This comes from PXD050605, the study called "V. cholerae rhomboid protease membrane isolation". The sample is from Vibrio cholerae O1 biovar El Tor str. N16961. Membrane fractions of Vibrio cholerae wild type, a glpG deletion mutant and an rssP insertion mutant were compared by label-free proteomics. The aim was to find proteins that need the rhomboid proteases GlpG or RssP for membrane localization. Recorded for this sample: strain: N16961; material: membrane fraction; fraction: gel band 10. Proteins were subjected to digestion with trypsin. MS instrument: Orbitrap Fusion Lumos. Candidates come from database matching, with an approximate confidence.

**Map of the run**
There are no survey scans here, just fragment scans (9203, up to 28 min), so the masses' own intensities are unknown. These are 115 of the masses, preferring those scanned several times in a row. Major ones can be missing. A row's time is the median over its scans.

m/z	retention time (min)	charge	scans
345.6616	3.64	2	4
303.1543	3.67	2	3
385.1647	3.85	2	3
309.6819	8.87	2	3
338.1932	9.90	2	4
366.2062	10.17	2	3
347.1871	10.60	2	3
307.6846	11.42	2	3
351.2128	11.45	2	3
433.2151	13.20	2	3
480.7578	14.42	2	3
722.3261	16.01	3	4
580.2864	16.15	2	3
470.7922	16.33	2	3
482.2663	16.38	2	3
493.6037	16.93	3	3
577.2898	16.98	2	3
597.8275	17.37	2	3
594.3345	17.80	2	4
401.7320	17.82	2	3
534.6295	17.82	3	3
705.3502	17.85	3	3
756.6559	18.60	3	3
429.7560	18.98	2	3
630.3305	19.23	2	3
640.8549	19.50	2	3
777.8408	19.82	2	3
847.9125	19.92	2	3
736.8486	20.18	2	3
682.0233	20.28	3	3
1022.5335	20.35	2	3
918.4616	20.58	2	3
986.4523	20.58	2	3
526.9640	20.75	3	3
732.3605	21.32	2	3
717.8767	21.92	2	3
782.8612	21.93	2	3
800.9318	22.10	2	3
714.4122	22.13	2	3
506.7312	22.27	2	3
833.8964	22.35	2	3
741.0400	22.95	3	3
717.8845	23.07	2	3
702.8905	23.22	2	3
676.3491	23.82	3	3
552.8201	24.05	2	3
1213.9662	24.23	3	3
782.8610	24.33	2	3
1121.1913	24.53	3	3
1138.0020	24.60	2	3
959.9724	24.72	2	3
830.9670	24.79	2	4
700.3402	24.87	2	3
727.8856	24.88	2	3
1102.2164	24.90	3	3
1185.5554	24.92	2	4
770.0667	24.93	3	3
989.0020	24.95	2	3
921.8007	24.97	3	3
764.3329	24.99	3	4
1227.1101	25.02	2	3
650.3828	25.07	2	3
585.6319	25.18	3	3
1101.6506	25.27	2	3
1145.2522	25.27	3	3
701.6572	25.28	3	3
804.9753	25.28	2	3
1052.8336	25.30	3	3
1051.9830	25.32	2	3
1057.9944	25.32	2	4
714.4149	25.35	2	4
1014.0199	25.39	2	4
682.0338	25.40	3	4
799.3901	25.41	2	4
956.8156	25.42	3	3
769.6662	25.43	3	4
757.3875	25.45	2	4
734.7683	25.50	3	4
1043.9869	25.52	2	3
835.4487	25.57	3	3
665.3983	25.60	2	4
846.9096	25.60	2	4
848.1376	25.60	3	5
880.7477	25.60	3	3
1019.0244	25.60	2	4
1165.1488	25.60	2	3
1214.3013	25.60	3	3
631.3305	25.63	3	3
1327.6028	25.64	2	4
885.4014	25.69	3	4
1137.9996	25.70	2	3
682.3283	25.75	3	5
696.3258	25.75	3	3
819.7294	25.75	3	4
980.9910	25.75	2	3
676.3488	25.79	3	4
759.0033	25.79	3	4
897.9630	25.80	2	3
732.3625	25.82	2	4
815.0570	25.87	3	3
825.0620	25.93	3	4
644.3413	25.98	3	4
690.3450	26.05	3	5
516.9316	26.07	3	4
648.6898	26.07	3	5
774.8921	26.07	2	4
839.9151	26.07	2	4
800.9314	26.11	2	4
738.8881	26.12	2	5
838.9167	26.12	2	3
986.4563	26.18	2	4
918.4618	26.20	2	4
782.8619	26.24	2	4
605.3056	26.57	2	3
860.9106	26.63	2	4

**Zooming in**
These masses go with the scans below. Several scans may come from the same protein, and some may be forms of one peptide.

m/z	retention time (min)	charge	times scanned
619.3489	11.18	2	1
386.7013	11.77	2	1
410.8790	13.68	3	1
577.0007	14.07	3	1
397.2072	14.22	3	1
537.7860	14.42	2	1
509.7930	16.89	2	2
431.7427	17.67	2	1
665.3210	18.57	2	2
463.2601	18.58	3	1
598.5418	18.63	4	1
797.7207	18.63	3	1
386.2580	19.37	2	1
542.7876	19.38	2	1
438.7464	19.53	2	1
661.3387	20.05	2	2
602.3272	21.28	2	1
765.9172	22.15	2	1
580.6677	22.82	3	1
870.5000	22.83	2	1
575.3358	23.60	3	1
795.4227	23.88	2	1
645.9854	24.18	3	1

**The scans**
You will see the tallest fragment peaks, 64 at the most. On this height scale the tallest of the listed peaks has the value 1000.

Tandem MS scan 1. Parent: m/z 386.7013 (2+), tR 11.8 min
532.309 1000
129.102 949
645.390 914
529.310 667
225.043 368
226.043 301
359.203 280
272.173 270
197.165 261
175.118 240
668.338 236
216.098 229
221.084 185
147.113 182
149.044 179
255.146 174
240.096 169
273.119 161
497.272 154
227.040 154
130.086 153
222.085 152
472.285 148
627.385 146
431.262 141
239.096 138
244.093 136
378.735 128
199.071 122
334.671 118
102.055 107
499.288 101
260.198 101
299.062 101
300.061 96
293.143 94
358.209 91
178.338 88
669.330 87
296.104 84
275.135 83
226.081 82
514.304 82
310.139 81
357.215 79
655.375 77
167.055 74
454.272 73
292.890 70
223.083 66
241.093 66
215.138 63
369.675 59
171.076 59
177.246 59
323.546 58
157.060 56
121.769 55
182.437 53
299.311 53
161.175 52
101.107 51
Match: NEGLSPR
ID confidence: secure
Identified fragments:
m/z 529.310: y5
m/z 359.203: y3
m/z 272.173: y2
m/z 175.118: y1
m/z 216.098: a2
m/z 255.146: y2-NH3
m/z 273.119: a3
m/z 472.285: y4
m/z 244.093: b2
m/z 102.055: immonium E
m/z 226.081: b2-H2O
m/z 454.272: y4-H2O

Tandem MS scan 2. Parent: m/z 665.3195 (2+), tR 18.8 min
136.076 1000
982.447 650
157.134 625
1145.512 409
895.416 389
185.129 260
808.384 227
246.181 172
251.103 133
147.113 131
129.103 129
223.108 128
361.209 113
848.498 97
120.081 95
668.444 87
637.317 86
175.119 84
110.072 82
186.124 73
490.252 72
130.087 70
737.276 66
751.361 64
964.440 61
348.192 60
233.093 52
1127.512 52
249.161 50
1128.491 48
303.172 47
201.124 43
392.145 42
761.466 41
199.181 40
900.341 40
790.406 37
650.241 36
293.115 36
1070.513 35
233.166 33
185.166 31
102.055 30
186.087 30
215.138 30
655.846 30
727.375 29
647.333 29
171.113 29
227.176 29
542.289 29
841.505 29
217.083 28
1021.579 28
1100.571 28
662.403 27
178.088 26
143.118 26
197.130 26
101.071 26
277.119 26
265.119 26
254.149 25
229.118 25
Match: ALYSSGNFEDVK
ID confidence: secure
Identified fragments:
m/z 136.076: immonium Y
m/z 982.447: y9
m/z 157.134: a2
m/z 1145.512: y10
m/z 895.416: y8
m/z 185.129: b2
m/z 808.384: y7
m/z 246.181: y2
m/z 251.103: int YS
m/z 147.113: y1
m/z 129.103: y1-H2O
m/z 223.108: int YS-CO
m/z 361.209: y3
m/z 120.081: immonium F
m/z 637.317: y5
m/z 490.252: y4
m/z 130.087: y1-NH3
m/z 751.361: y6
m/z 964.440: y9-H2O
m/z 348.192: b3
m/z 233.093: int YS-H2O
m/z 1127.512: y10-H2O
m/z 1128.491: y10-NH3
m/z 392.145: int FED
m/z 102.055: immonium E
m/z 277.119: int FE

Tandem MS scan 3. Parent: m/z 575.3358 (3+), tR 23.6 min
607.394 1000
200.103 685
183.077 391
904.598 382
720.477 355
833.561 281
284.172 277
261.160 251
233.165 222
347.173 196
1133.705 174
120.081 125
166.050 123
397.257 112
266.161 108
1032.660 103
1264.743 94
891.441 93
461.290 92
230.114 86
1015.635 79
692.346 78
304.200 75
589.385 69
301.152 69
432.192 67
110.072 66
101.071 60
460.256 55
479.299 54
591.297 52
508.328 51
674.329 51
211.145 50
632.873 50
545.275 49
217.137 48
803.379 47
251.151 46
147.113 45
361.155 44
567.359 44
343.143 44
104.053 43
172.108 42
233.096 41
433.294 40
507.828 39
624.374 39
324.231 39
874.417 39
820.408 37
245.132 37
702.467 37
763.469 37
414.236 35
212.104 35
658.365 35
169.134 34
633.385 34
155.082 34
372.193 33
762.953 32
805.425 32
Match: AQFLMTQALLPLLHK
ID confidence: secure
Identified fragments:
m/z 607.394: y5
m/z 200.103: b2
m/z 183.077: b2-NH3
m/z 904.598: y8
m/z 720.477: y6
m/z 833.561: y7
m/z 284.172: y2
m/z 261.160: int FL
m/z 233.165: int FL-CO
m/z 347.173: b3
m/z 1133.705: y10
m/z 120.081: immonium F
m/z 397.257: y3
m/z 266.161: y2-H2O
m/z 1032.660: y9
m/z 1264.743: y11
m/z 891.441: b8
m/z 461.290: int PLLH
m/z 230.114: int TQ
m/z 1015.635: y9-NH3
m/z 692.346: b6
m/z 304.200: y5 2+
m/z 301.152: int TQA
m/z 432.192: int MTQA
m/z 110.072: immonium H
m/z 101.071: immonium Q
m/z 460.256: b4
m/z 591.297: b5
m/z 674.329: b6-H2O
m/z 211.145: int LP
m/z 632.873: y11 2+
m/z 217.137: int LM-CO
m/z 803.379: b7-NH3
m/z 251.151: int LH
m/z 147.113: y1
m/z 361.155: int MTQ
m/z 567.359: y10 2+
m/z 343.143: int MTQ-H2O
m/z 104.053: immonium M
m/z 172.108: a2
m/z 233.096: int MT
m/z 324.231: int LLP
m/z 874.417: b8-NH3
m/z 820.408: b7
m/z 245.132: int LM
m/z 414.236: int TQAL
m/z 212.104: int TQ-H2O
m/z 762.953: y13 2+

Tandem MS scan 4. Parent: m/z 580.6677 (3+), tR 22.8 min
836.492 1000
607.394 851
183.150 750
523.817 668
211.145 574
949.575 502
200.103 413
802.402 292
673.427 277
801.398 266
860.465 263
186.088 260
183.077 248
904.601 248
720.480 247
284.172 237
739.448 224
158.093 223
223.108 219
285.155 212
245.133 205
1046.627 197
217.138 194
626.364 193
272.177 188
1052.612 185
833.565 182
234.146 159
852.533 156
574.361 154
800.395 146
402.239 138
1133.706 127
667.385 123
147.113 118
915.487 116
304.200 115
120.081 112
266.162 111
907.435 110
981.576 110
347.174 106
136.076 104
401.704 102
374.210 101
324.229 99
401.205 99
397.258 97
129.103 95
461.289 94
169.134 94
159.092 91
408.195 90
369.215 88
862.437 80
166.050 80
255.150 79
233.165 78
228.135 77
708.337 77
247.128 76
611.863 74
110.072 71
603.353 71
Compared with scan 3, this peptide measures about 16.00 Da heavier. Shared peaks include that scan's y2, y3, y5, y5 2+, y6, y7, y8 and y10. Shifted by that mass: scan 3's b6 to 708.337, b8 to 907.435.
Match: AQFLM[+15.9949]TQALLPLLHK
ID confidence: secure
Identified fragments:
m/z 607.394: y5
m/z 200.103: b2
m/z 183.077: b2-NH3
m/z 904.601: y8
m/z 720.480: y6
m/z 284.172: y2
m/z 833.565: y7
m/z 1133.706: y10
m/z 147.113: y1
m/z 304.200: y5 2+
m/z 120.081: immonium F
m/z 266.162: y2-H2O
m/z 907.435: b8
m/z 347.174: b3
m/z 397.258: y3
m/z 129.103: y1-H2O
m/z 461.289: int PLLH
m/z 408.195: int FLM[+15.9949]
m/z 708.337: b6
m/z 110.072: immonium H
Looks chimeric with: LPIYVNLLSK, 2+, precursor 580.36. Ions: b2 211.145, y2 234.146, b3 324.229, y5 574.361, y6 673.427, y7 836.492, y8 949.575, y9 1046.627

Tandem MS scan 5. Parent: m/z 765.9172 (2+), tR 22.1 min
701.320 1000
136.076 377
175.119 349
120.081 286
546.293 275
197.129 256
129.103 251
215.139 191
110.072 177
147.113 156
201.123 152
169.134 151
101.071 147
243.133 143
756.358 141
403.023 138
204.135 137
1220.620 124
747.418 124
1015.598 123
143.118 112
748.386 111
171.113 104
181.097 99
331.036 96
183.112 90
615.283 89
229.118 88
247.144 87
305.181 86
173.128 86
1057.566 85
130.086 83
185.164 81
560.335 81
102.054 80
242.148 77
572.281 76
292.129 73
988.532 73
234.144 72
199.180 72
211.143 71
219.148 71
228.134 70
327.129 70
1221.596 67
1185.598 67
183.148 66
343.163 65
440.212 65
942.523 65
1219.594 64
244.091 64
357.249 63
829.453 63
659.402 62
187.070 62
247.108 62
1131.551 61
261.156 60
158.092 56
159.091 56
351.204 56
Match: FVVQDIQIDGLQR
ID confidence: probable
Identified fragments:
m/z 175.119: y1
m/z 120.081: immonium F
m/z 101.071: immonium Q
m/z 247.144: b2
m/z 1057.566: y9
m/z 219.148: a2
m/z 829.453: y7
m/z 158.092: y1-NH3
m/z 351.204: y6 2+

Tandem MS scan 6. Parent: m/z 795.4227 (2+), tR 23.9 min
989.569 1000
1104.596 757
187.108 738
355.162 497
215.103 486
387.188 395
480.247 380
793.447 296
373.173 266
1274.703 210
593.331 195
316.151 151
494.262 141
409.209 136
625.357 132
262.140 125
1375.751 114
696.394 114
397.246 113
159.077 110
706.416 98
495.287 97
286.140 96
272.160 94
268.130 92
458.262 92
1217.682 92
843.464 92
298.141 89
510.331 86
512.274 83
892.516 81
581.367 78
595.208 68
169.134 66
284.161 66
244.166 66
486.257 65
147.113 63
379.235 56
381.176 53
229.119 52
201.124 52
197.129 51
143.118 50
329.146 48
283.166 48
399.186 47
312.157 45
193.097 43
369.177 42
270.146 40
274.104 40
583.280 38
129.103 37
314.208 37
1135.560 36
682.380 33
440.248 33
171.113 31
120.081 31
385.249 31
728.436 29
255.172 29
Match: DVTGIDPVSLIAFDK
ID confidence: secure
Identified fragments:
m/z 989.569: y9
m/z 1104.596: y10
m/z 187.108: a2
m/z 355.162: b4-H2O
m/z 215.103: b2
m/z 387.188: int TGID
m/z 480.247: y4
m/z 793.447: y7
m/z 373.173: b4
m/z 1274.703: y12
m/z 593.331: y5
m/z 316.151: b3
m/z 409.209: y3
m/z 262.140: y2
m/z 1375.751: y13
m/z 397.246: int PVSL
m/z 159.077: int TG
m/z 706.416: y6
m/z 495.287: y9 2+
m/z 286.140: int GID
m/z 272.160: int TGI
m/z 458.262: a5
m/z 1217.682: y11
m/z 298.141: b3-H2O
m/z 510.331: int PVSLI
m/z 892.516: y8
m/z 581.367: int PVSLIA
m/z 169.134: int PV-CO
m/z 284.161: int PVS
m/z 486.257: b5
m/z 147.113: y1
m/z 229.119: int ID
m/z 201.124: int VT
m/z 197.129: int PV
m/z 143.118: int GI-CO
m/z 399.186: int DPVS
m/z 312.157: int DPV
m/z 583.280: b6-H2O
m/z 129.103: y1-H2O
m/z 314.208: int SLI
m/z 171.113: int GI
m/z 120.081: immonium F

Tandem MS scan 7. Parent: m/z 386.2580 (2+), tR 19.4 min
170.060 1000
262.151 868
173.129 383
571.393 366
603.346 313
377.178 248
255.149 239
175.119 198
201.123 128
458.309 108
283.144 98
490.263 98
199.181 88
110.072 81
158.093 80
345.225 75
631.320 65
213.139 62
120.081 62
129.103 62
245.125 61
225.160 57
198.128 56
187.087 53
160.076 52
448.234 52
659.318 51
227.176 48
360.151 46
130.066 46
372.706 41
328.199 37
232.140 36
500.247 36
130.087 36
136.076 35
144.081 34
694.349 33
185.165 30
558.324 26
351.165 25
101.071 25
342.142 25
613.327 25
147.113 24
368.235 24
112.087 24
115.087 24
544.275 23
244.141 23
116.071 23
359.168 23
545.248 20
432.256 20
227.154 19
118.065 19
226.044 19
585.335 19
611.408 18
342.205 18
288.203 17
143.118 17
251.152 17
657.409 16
Match: TVILLGR
ID confidence: probable
Identified fragments:
m/z 173.129: a2
m/z 571.393: y5
m/z 175.119: y1
m/z 201.123: b2
m/z 458.309: y4
m/z 158.093: y1-NH3
m/z 345.225: y3
m/z 328.199: y3-NH3
m/z 232.140: y2
m/z 112.087: immonium R-NH3

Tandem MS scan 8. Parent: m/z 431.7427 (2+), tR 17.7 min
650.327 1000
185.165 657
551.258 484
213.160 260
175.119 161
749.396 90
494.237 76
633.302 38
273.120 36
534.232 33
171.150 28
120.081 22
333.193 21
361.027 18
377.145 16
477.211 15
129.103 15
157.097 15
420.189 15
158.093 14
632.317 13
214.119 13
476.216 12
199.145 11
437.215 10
Match: LVVGGFDR
ID confidence: secure
Identified fragments:
m/z 650.327: y6
m/z 185.165: a2
m/z 551.258: y5
m/z 213.160: b2
m/z 175.119: y1
m/z 749.396: y7
m/z 494.237: y4
m/z 633.302: y6-NH3
m/z 273.120: y2-NH3
m/z 534.232: y5-NH3
m/z 171.150: int VV-CO
m/z 120.081: immonium F
m/z 377.145: int GGFD
m/z 477.211: y4-NH3
m/z 129.103: int VG-CO
m/z 157.097: int VG
m/z 420.189: y3-NH3
m/z 158.093: y1-NH3
m/z 632.317: y6-H2O
m/z 214.119: int VGG
m/z 199.145: int VV
m/z 437.215: y3

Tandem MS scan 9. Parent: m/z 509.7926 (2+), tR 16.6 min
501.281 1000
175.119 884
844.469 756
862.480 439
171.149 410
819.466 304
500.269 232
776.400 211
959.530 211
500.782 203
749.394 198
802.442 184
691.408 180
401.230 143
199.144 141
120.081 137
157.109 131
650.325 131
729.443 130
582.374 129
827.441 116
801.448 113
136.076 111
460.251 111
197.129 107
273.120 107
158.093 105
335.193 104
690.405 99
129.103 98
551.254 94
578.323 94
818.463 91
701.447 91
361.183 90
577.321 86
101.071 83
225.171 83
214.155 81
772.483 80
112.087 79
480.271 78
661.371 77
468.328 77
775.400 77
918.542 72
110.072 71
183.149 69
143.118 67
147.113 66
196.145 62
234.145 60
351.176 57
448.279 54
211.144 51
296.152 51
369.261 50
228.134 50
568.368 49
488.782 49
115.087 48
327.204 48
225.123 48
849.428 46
Compared with scan 8, this peptide measures about 156.10 Da heavier. Recurring here: that scan's y1, y5, y6 and y7. Moved by the same mass: scan 8's b2 to 369.261 (b3 here).
Match: RLVVGGFDR
ID confidence: secure
Identified fragments:
m/z 501.281: parent-NH3 2+
m/z 175.119: y1
m/z 844.469: b8
m/z 862.480: y8
m/z 749.394: y7
m/z 120.081: immonium F
m/z 157.109: y1-H2O
m/z 650.325: y6
m/z 729.443: b7
m/z 582.374: b6
m/z 827.441: b8-NH3
m/z 273.120: y2-NH3
m/z 158.093: y1-NH3
m/z 551.254: y5
m/z 701.447: a7
m/z 112.087: immonium R-NH3
m/z 468.328: b4
m/z 369.261: b3
Looks chimeric with: VVQIEITSK, 2+, precursor 508.80. Ions: y1 147.113, b2 199.144, y2 234.145, b3 327.204, y3 335.193, y4 448.279, y5 577.321, y6 690.405, y7 818.463

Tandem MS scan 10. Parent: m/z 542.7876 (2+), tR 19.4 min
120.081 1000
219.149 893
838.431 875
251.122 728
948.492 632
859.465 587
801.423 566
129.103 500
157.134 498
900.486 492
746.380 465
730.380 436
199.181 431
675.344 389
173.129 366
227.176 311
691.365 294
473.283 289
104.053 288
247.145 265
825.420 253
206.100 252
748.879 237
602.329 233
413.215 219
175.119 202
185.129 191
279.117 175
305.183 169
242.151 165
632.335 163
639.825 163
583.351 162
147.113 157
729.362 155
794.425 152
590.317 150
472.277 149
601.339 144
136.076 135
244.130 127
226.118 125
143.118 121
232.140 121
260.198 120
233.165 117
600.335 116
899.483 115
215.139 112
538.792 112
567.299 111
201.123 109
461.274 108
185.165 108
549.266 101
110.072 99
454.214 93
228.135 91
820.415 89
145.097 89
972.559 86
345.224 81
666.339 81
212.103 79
Match: FVFTEGVSAK
ID confidence: secure
Identified fragments:
m/z 120.081: immonium F
m/z 219.149: a2
m/z 838.431: y8
m/z 129.103: y1-H2O
m/z 691.365: y7
m/z 247.145: b2
m/z 305.183: y3
m/z 147.113: y1
m/z 590.317: y6
m/z 244.130: int GVS
m/z 226.118: int GVS-H2O
m/z 201.123: y2-NH3
m/z 461.274: y5
m/z 820.415: y8-H2O

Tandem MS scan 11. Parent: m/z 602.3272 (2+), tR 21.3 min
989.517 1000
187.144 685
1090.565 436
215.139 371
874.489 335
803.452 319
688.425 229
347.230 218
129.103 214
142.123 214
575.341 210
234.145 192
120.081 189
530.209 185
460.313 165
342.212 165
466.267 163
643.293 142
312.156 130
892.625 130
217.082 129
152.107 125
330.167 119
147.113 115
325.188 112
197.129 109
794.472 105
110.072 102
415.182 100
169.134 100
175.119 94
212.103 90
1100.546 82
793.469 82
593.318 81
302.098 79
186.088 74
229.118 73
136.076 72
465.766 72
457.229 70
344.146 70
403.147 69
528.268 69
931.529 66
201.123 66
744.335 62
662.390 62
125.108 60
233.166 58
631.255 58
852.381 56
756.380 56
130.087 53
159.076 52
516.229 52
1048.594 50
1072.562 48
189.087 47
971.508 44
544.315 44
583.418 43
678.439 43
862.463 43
Match: LTDADIDILSK
ID confidence: secure
Identified fragments:
m/z 989.517: y9
m/z 187.144: a2
m/z 1090.565: y10
m/z 215.139: b2
m/z 874.489: y8
m/z 803.452: y7
m/z 688.425: y6
m/z 347.230: y3
m/z 129.103: y1-H2O
m/z 575.341: y5
m/z 234.145: y2
m/z 460.313: y4
m/z 312.156: b3-H2O
m/z 217.082: int TD
m/z 330.167: b3
m/z 147.113: y1
m/z 197.129: b2-H2O
m/z 415.182: int DADI
m/z 593.318: parent-H2O 2+
m/z 302.098: int DAD
m/z 229.118: int DI
m/z 457.229: int DIDI
m/z 344.146: int DID
m/z 403.147: int TDAD
m/z 201.123: int LS
m/z 744.335: b7
m/z 130.087: y1-NH3
m/z 516.229: b5
m/z 1072.562: y10-H2O
m/z 189.087: int TD-CO
m/z 971.508: y9-H2O

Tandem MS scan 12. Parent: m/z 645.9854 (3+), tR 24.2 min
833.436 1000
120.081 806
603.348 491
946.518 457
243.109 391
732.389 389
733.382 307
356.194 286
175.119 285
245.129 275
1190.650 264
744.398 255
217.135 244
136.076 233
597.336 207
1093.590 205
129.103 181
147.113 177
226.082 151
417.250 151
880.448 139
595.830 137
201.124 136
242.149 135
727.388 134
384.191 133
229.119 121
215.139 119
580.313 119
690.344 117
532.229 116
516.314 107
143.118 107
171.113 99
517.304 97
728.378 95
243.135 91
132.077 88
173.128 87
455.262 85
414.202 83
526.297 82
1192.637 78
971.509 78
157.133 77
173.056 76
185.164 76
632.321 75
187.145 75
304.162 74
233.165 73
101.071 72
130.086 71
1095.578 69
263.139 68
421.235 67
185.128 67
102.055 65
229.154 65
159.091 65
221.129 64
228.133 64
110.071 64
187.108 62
Match: not identified

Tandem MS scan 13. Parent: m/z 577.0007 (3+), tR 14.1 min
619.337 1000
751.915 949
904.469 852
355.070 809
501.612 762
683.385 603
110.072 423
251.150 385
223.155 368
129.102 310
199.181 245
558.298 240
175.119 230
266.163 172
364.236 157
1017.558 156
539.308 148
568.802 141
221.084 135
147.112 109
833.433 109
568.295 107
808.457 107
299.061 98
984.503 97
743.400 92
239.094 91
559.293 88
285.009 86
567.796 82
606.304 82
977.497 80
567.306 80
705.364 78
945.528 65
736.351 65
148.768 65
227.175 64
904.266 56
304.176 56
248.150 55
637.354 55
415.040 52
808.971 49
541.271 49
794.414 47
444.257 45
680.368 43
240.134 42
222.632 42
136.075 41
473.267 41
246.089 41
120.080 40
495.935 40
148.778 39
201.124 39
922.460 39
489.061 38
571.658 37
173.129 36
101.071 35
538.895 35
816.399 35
Match: IIHKPRPTLDNPTAR
ID confidence: secure
Identified fragments:
m/z 619.337: y11 2+
m/z 751.915: y13 2+
m/z 501.612: y13 3+
m/z 683.385: y12 2+
m/z 110.072: immonium H
m/z 199.181: a2
m/z 558.298: y5
m/z 175.119: y1
m/z 364.236: b3
m/z 539.308: y14 3+
m/z 808.457: y14 2+
m/z 743.400: y13-NH3 2+
m/z 227.175: b2
m/z 541.271: y5-NH3
m/z 444.257: y4
m/z 222.632: y4 2+
Looks chimeric with: HIAQVGTLC[+57.0215]R, 2+, precursor 577.81. Ions: b2 251.150, y5 606.304, y7 833.433, y8 904.469, y9 1017.558

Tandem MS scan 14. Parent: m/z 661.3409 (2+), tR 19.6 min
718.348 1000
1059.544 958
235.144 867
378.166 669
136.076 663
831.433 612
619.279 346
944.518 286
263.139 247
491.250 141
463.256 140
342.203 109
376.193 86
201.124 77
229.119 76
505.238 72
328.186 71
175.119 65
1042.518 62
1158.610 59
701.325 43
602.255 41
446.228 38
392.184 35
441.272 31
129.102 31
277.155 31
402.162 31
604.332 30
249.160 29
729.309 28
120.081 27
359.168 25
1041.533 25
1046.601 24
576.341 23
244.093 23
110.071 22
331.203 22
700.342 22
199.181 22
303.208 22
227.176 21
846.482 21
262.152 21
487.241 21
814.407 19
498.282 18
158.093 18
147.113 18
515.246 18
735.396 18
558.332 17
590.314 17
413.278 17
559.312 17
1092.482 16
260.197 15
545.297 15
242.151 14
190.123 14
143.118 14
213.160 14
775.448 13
Match: YVDLIVNENSR
ID confidence: secure
Identified fragments:
m/z 718.348: y6
m/z 1059.544: y9
m/z 235.144: a2
m/z 378.166: b3
m/z 136.076: immonium Y
m/z 831.433: y7
m/z 619.279: y5
m/z 944.518: y8
m/z 263.139: b2
m/z 491.250: b4
m/z 463.256: a4
m/z 342.203: int DLI
m/z 376.193: y3
m/z 201.124: int DL-CO
m/z 229.119: int DL
m/z 505.238: y4
m/z 328.186: int VDL
m/z 175.119: y1
m/z 1042.518: b9-H2O
m/z 1158.610: y10
m/z 701.325: y6-NH3
m/z 602.255: y5-NH3
m/z 441.272: int VDLI
m/z 604.332: b5
m/z 359.168: y3-NH3
m/z 1041.533: y9-H2O
m/z 576.341: a5
m/z 244.093: int NE
m/z 700.342: y6-H2O
m/z 199.181: int LI-CO
m/z 227.176: int LI
m/z 262.152: y2
m/z 814.407: y7-NH3
m/z 158.093: y1-NH3
m/z 213.160: int IV

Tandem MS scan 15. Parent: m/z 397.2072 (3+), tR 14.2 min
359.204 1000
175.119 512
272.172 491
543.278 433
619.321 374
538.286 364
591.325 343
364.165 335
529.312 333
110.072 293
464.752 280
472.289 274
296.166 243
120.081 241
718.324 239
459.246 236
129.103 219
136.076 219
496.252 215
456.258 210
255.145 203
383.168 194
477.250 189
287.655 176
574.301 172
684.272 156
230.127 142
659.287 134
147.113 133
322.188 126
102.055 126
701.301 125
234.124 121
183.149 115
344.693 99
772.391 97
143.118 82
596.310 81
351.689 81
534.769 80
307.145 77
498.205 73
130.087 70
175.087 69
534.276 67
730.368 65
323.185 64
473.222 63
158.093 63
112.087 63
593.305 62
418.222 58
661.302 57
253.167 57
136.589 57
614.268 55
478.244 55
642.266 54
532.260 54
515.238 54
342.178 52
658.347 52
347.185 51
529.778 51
Compared with scan 1, this peptide measures about 417.21 Da heavier. Recurring here: scan 1's y1, y2, y3, y4 and y5. Shifted by that mass: that scan's b2 to 661.302 (b5 here).
Match: NFRNEGLSPR
ID confidence: secure
Identified fragments:
m/z 359.204: y3
m/z 175.119: y1
m/z 272.172: y2
m/z 538.286: y9 2+
m/z 529.312: y5
m/z 464.752: y8 2+
m/z 472.289: y4
m/z 120.081: immonium F
m/z 718.324: b6
m/z 255.145: y2-NH3
m/z 102.055: immonium E
m/z 701.301: b6-NH3
m/z 234.124: a2
m/z 772.391: y7
m/z 158.093: y1-NH3
m/z 112.087: immonium R-NH3
m/z 418.222: b3
m/z 661.302: b5
m/z 136.589: y2 2+
m/z 532.260: b4
m/z 515.238: b4-NH3
m/z 342.178: y3-NH3
m/z 658.347: y6
m/z 529.778: y9-NH3 2+

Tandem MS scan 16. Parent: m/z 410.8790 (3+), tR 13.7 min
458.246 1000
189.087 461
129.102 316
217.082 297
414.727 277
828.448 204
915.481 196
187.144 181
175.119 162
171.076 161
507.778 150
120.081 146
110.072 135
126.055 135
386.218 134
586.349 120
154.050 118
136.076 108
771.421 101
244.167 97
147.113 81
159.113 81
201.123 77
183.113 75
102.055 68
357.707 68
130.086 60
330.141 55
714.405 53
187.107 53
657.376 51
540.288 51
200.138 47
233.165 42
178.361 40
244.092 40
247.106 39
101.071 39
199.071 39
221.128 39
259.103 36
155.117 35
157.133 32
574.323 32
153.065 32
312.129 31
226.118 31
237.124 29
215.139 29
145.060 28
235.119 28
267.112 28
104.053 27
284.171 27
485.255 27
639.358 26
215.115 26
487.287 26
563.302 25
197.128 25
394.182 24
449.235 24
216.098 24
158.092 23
Match: SEVSGGGAKPWR
ID confidence: secure
Identified fragments:
m/z 458.246: y3
m/z 189.087: a2
m/z 217.082: b2
m/z 414.727: y8 2+
m/z 828.448: y8
m/z 915.481: y9
m/z 175.119: y1
m/z 507.778: y10 2+
m/z 386.218: y7 2+
m/z 586.349: y4
m/z 771.421: y7
m/z 159.113: int VS-CO
m/z 102.055: immonium E
m/z 357.707: y6 2+
m/z 714.405: y6
m/z 187.107: int VS
m/z 200.138: int AK
m/z 199.071: b2-H2O
m/z 259.103: int SGGG
m/z 145.060: int SG
m/z 449.235: y9-H2O 2+
m/z 158.092: y1-NH3

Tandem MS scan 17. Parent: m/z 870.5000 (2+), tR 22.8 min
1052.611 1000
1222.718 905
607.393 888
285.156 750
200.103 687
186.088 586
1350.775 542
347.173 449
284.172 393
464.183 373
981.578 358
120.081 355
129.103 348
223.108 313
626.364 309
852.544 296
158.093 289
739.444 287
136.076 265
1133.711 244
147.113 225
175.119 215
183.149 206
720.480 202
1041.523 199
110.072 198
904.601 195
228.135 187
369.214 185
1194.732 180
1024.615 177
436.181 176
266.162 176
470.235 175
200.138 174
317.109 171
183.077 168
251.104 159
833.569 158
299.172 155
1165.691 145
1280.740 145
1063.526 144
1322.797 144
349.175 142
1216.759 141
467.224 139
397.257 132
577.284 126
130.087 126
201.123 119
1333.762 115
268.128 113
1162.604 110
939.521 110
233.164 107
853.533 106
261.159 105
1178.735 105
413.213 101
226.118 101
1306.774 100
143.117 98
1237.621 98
The same neutral mass as scan 4, at another charge and at about the same time. Recurring here: that scan's y1, y2, y3, y5, y6, y7, y8 and y10.
Match: AQFLM[+15.9949]TQALLPLLHK
ID confidence: secure
Identified fragments:
m/z 607.393: y5
m/z 200.103: b2
m/z 347.173: b3
m/z 284.172: y2
m/z 120.081: immonium F
m/z 129.103: y1-H2O
m/z 1133.711: y10
m/z 147.113: y1
m/z 720.480: y6
m/z 110.072: immonium H
m/z 904.601: y8
m/z 266.162: y2-H2O
m/z 183.077: b2-NH3
m/z 833.569: y7
m/z 1280.740: y11
m/z 397.257: y3
m/z 130.087: y1-NH3

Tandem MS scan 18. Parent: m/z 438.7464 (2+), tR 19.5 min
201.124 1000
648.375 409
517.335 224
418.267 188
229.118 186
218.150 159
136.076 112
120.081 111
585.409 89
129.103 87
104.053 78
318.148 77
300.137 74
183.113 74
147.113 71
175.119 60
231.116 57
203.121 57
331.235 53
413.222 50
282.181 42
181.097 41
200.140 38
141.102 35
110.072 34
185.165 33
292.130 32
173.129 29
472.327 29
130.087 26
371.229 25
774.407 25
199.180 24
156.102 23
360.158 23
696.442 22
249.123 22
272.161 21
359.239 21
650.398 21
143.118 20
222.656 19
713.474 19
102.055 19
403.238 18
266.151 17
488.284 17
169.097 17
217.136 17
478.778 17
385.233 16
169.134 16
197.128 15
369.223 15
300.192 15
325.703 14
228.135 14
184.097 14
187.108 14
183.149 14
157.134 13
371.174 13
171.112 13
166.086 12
Match: DLMVSIAK
ID confidence: secure
Identified fragments:
m/z 201.124: a2
m/z 648.375: y6
m/z 517.335: y5
m/z 418.267: y4
m/z 229.118: b2
m/z 218.150: y2
m/z 129.103: y1-H2O
m/z 104.053: immonium M
m/z 318.148: int MVS
m/z 300.137: int MVS-H2O
m/z 147.113: y1
m/z 231.116: int MV
m/z 203.121: int MV-CO
m/z 331.235: y3
m/z 282.181: int VSI-H2O
m/z 200.140: y2-H2O
m/z 130.087: y1-NH3
m/z 371.229: int VSIA
m/z 360.158: b3
m/z 272.161: int SIA
m/z 169.097: int VS-H2O
m/z 300.192: int VSI
m/z 187.108: int VS

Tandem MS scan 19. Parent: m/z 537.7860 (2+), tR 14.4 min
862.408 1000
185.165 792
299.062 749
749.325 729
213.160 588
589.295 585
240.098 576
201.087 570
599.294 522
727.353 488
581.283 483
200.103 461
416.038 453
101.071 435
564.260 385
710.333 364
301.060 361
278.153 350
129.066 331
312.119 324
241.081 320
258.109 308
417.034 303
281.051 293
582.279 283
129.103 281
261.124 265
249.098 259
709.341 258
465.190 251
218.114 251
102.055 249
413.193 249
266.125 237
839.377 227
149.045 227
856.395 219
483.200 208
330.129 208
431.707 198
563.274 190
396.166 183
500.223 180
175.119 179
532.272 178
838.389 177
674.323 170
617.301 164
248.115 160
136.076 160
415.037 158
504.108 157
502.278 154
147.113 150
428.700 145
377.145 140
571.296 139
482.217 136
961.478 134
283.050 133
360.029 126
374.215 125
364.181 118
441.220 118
Match: IVIC[+57.0215]GPSGSGK
ID confidence: probable
Other contenders: LVLC[+57.0215]GPSGSGK (outside chance)
Leucine and isoleucine cannot be told apart here.
Identified fragments, assuming the first:
m/z 862.408: y9
m/z 185.165: a2
m/z 749.325: y8
m/z 213.160: b2
m/z 589.295: y7
m/z 129.103: y1-H2O
m/z 218.114: y5 2+
m/z 431.707: y9 2+
m/z 532.272: y6
m/z 147.113: y1
m/z 961.478: y10

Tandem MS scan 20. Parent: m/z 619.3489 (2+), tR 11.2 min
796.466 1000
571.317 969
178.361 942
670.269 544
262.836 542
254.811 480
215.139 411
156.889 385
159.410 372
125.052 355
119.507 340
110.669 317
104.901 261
Match: LEAQPKPQQAK
ID confidence: uncertain
Identified fragments:
m/z 796.466: y7
m/z 571.317: y5
m/z 215.139: a2

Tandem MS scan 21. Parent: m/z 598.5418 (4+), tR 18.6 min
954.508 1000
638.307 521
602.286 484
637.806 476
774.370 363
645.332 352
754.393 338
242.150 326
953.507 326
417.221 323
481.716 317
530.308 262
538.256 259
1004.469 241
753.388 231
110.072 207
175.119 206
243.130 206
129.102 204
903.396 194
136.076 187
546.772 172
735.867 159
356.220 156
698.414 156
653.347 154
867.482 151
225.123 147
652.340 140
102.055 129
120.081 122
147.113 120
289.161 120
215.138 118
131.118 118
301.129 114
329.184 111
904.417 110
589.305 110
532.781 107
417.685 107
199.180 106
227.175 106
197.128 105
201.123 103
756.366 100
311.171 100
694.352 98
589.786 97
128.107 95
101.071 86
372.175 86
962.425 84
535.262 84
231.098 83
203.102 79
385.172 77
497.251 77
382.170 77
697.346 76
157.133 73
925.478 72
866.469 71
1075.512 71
Match: HYNPNHAQIQALTEEDIQNR
ID confidence: secure
Identified fragments:
m/z 638.307: b11 2+ 13C
m/z 602.286: b10 2+
m/z 637.806: b11 2+
m/z 774.370: y6
m/z 645.332: y5
m/z 242.150: int QI
m/z 417.221: y3
m/z 481.716: b8 2+
m/z 530.308: y4
m/z 538.256: b9 2+
m/z 1004.469: y8
m/z 110.072: immonium H
m/z 175.119: y1
m/z 136.076: immonium Y
m/z 735.867: b13-H2O 2+
m/z 102.055: immonium E
m/z 289.161: y2
m/z 215.138: int LT
m/z 301.129: b2
m/z 589.305: y15 3+
m/z 417.685: b7 2+
m/z 197.128: int LT-H2O
m/z 756.366: y6-H2O
m/z 694.352: b12 2+
m/z 101.071: immonium Q
m/z 962.425: b8
m/z 231.098: int TE
m/z 203.102: int TE-CO
m/z 382.170: b6 2+
m/z 1075.512: b9

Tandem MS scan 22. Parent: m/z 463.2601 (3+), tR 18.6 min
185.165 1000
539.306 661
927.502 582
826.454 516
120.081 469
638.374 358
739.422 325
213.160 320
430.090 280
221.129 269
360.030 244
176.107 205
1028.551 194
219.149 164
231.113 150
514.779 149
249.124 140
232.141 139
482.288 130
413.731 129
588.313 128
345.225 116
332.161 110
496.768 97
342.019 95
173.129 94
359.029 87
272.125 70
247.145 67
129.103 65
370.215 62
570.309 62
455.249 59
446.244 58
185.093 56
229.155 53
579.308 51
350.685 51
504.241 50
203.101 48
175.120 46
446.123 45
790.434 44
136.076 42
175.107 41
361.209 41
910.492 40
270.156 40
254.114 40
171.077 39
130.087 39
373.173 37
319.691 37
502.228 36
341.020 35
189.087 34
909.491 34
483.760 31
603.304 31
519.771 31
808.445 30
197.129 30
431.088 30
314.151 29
Match: IVFTTSTVGHIGR
ID confidence: secure
Identified fragments:
m/z 185.165: a2
m/z 539.306: y5
m/z 927.502: y9
m/z 826.454: y8
m/z 120.081: immonium F
m/z 638.374: y6
m/z 739.422: y7
m/z 213.160: b2
m/z 221.129: int FT-CO
m/z 1028.551: y10
m/z 219.149: int VF-CO
m/z 231.113: int FT-H2O
m/z 514.779: y10 2+
m/z 249.124: int FT
m/z 232.141: y2
m/z 482.288: y4
m/z 413.731: y8 2+
m/z 588.313: y11 2+
m/z 345.225: y3
m/z 247.145: int VF
m/z 370.215: y7 2+
m/z 455.249: y9-H2O 2+
m/z 185.093: int TT-H2O
m/z 579.308: y11-H2O 2+
m/z 203.101: int TT
m/z 175.120: y1
m/z 175.107: int TT-CO
m/z 361.209: y7-H2O 2+
m/z 270.156: y5 2+
m/z 171.077: int TS-H2O
m/z 319.691: y6 2+
m/z 189.087: int TS
m/z 909.491: y9-H2O
m/z 808.445: y8-H2O

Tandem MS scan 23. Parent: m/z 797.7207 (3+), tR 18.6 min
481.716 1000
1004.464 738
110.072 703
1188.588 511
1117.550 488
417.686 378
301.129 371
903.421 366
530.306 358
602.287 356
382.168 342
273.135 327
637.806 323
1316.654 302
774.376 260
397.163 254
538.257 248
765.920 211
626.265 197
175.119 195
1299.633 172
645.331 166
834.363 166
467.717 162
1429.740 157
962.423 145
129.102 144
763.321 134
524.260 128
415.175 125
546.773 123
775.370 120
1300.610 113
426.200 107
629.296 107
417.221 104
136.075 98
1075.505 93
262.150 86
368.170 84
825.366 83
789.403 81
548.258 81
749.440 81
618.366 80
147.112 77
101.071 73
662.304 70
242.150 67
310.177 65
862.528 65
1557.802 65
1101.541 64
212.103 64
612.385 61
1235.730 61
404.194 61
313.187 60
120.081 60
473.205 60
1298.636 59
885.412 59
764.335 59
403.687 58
The same neutral mass as scan 21, at another charge and at about the same time. Shared peaks include that scan's b10 2+, b11 2+, y1, y3, y4, y5, y6 and y8.
Match: HYNPNHAQIQALTEEDIQNR
ID confidence: secure
Identified fragments:
m/z 481.716: b8 2+
m/z 1004.464: y8
m/z 110.072: immonium H
m/z 1188.588: y10
m/z 1117.550: y9
m/z 417.686: b7 2+
m/z 301.129: b2
m/z 903.421: y7
m/z 530.306: y4
m/z 602.287: b10 2+
m/z 382.168: b6 2+
m/z 273.135: a2
m/z 637.806: b11 2+
m/z 1316.654: y11
m/z 774.376: y6
m/z 397.163: b3-H2O
m/z 538.257: b9 2+
m/z 626.265: b5
m/z 175.119: y1
m/z 1299.633: y11-NH3
m/z 645.331: y5
m/z 834.363: b7
m/z 1429.740: y12
m/z 962.423: b8
m/z 763.321: b6
m/z 415.175: b3
m/z 629.296: b11-NH3 2+
m/z 417.221: y3
m/z 136.075: immonium Y
m/z 1075.505: b9
m/z 548.258: int PNHAQ
m/z 101.071: immonium Q
m/z 242.150: int QI
m/z 1557.802: y13
m/z 212.103: int NP
m/z 313.187: int AQI
m/z 473.205: b8-NH3 2+
m/z 1298.636: y11-H2O
m/z 885.412: y7-H2O

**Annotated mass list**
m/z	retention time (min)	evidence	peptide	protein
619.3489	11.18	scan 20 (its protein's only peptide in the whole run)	LEAQPKPQQAK (only a guess)	Anti-sigma-E factor RseA (Q9KPA7), if the peptide is right (rests on one peptide)
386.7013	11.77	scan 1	NEGLSPR	lysS
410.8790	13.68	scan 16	SEVSGGGAKPWR	rplD
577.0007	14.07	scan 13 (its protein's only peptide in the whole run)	IIHKPRPTLDNPTAR	Fe3+-citrate ABC transporter substrate-binding protein (H9L4T3) (rests on one peptide)
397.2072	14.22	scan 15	NFRNEGLSPR	lysS
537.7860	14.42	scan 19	IVIC[+57.0215]GPSGSGK	Amino acid ABC transporter, ATP-binding protein (Q9KSA0)
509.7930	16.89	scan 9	RLVVGGFDR	lysS
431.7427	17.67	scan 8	LVVGGFDR	lysS
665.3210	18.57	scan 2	ALYSSGNFEDVK	bamA
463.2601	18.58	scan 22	IVFTTSTVGHIGR	Oxidoreductase, short-chain dehydrogenase/reductase family (Q9KT46)
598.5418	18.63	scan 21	HYNPNHAQIQALTEEDIQNR	lysS
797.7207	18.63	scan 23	HYNPNHAQIQALTEEDIQNR	lysS
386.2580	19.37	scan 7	TVILLGR	Oxidoreductase, short-chain dehydrogenase/reductase family (Q9KT46)
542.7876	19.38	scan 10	FVFTEGVSAK	bamA
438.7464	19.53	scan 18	DLMVSIAK	lysS
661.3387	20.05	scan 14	YVDLIVNENSR	lysS
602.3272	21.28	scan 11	LTDADIDILSK	Cytochrome c4 (Q9KVM9)
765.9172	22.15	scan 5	FVVQDIQIDGLQR	bamA
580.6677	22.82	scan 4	AQFLM[+15.9949]TQALLPLLHK	Oxidoreductase, short-chain dehydrogenase/reductase family (Q9KT46)
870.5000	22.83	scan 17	AQFLM[+15.9949]TQALLPLLHK	Oxidoreductase, short-chain dehydrogenase/reductase family (Q9KT46)
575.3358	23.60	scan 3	AQFLMTQALLPLLHK	Oxidoreductase, short-chain dehydrogenase/reductase family (Q9KT46)
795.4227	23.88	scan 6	DVTGIDPVSLIAFDK	rplD
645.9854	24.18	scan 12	no label	-

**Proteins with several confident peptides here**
- Scans 1, 8, 9, 14, 15, 18, 21 and 23: 7 peptides of Lysine--tRNA ligase (lysS, Q9KU60). These scans cover residues 170-180, 245-253, 260-269 and 334-361 of its 510 residues.
- Scans 2, 5 and 10: 3 peptides of Outer membrane protein assembly factor BamA (bamA, Q9KPW0). These scans cover residues 24-36, 65-76 and 167-176 of its 803 residues.
- Scans 3, 4, 7, 17 and 22: 3 peptides of Oxidoreductase, short-chain dehydrogenase/reductase family (VC_1059, Q9KT46). These scans cover residues 38-44, 127-141 and 147-159 of its 247 residues.
- Scans 6 and 16: 2 peptides of Large ribosomal subunit protein uL4 (rplD, Q9KNY5). These scans cover residues 49-60 and 170-184 of its 200 residues.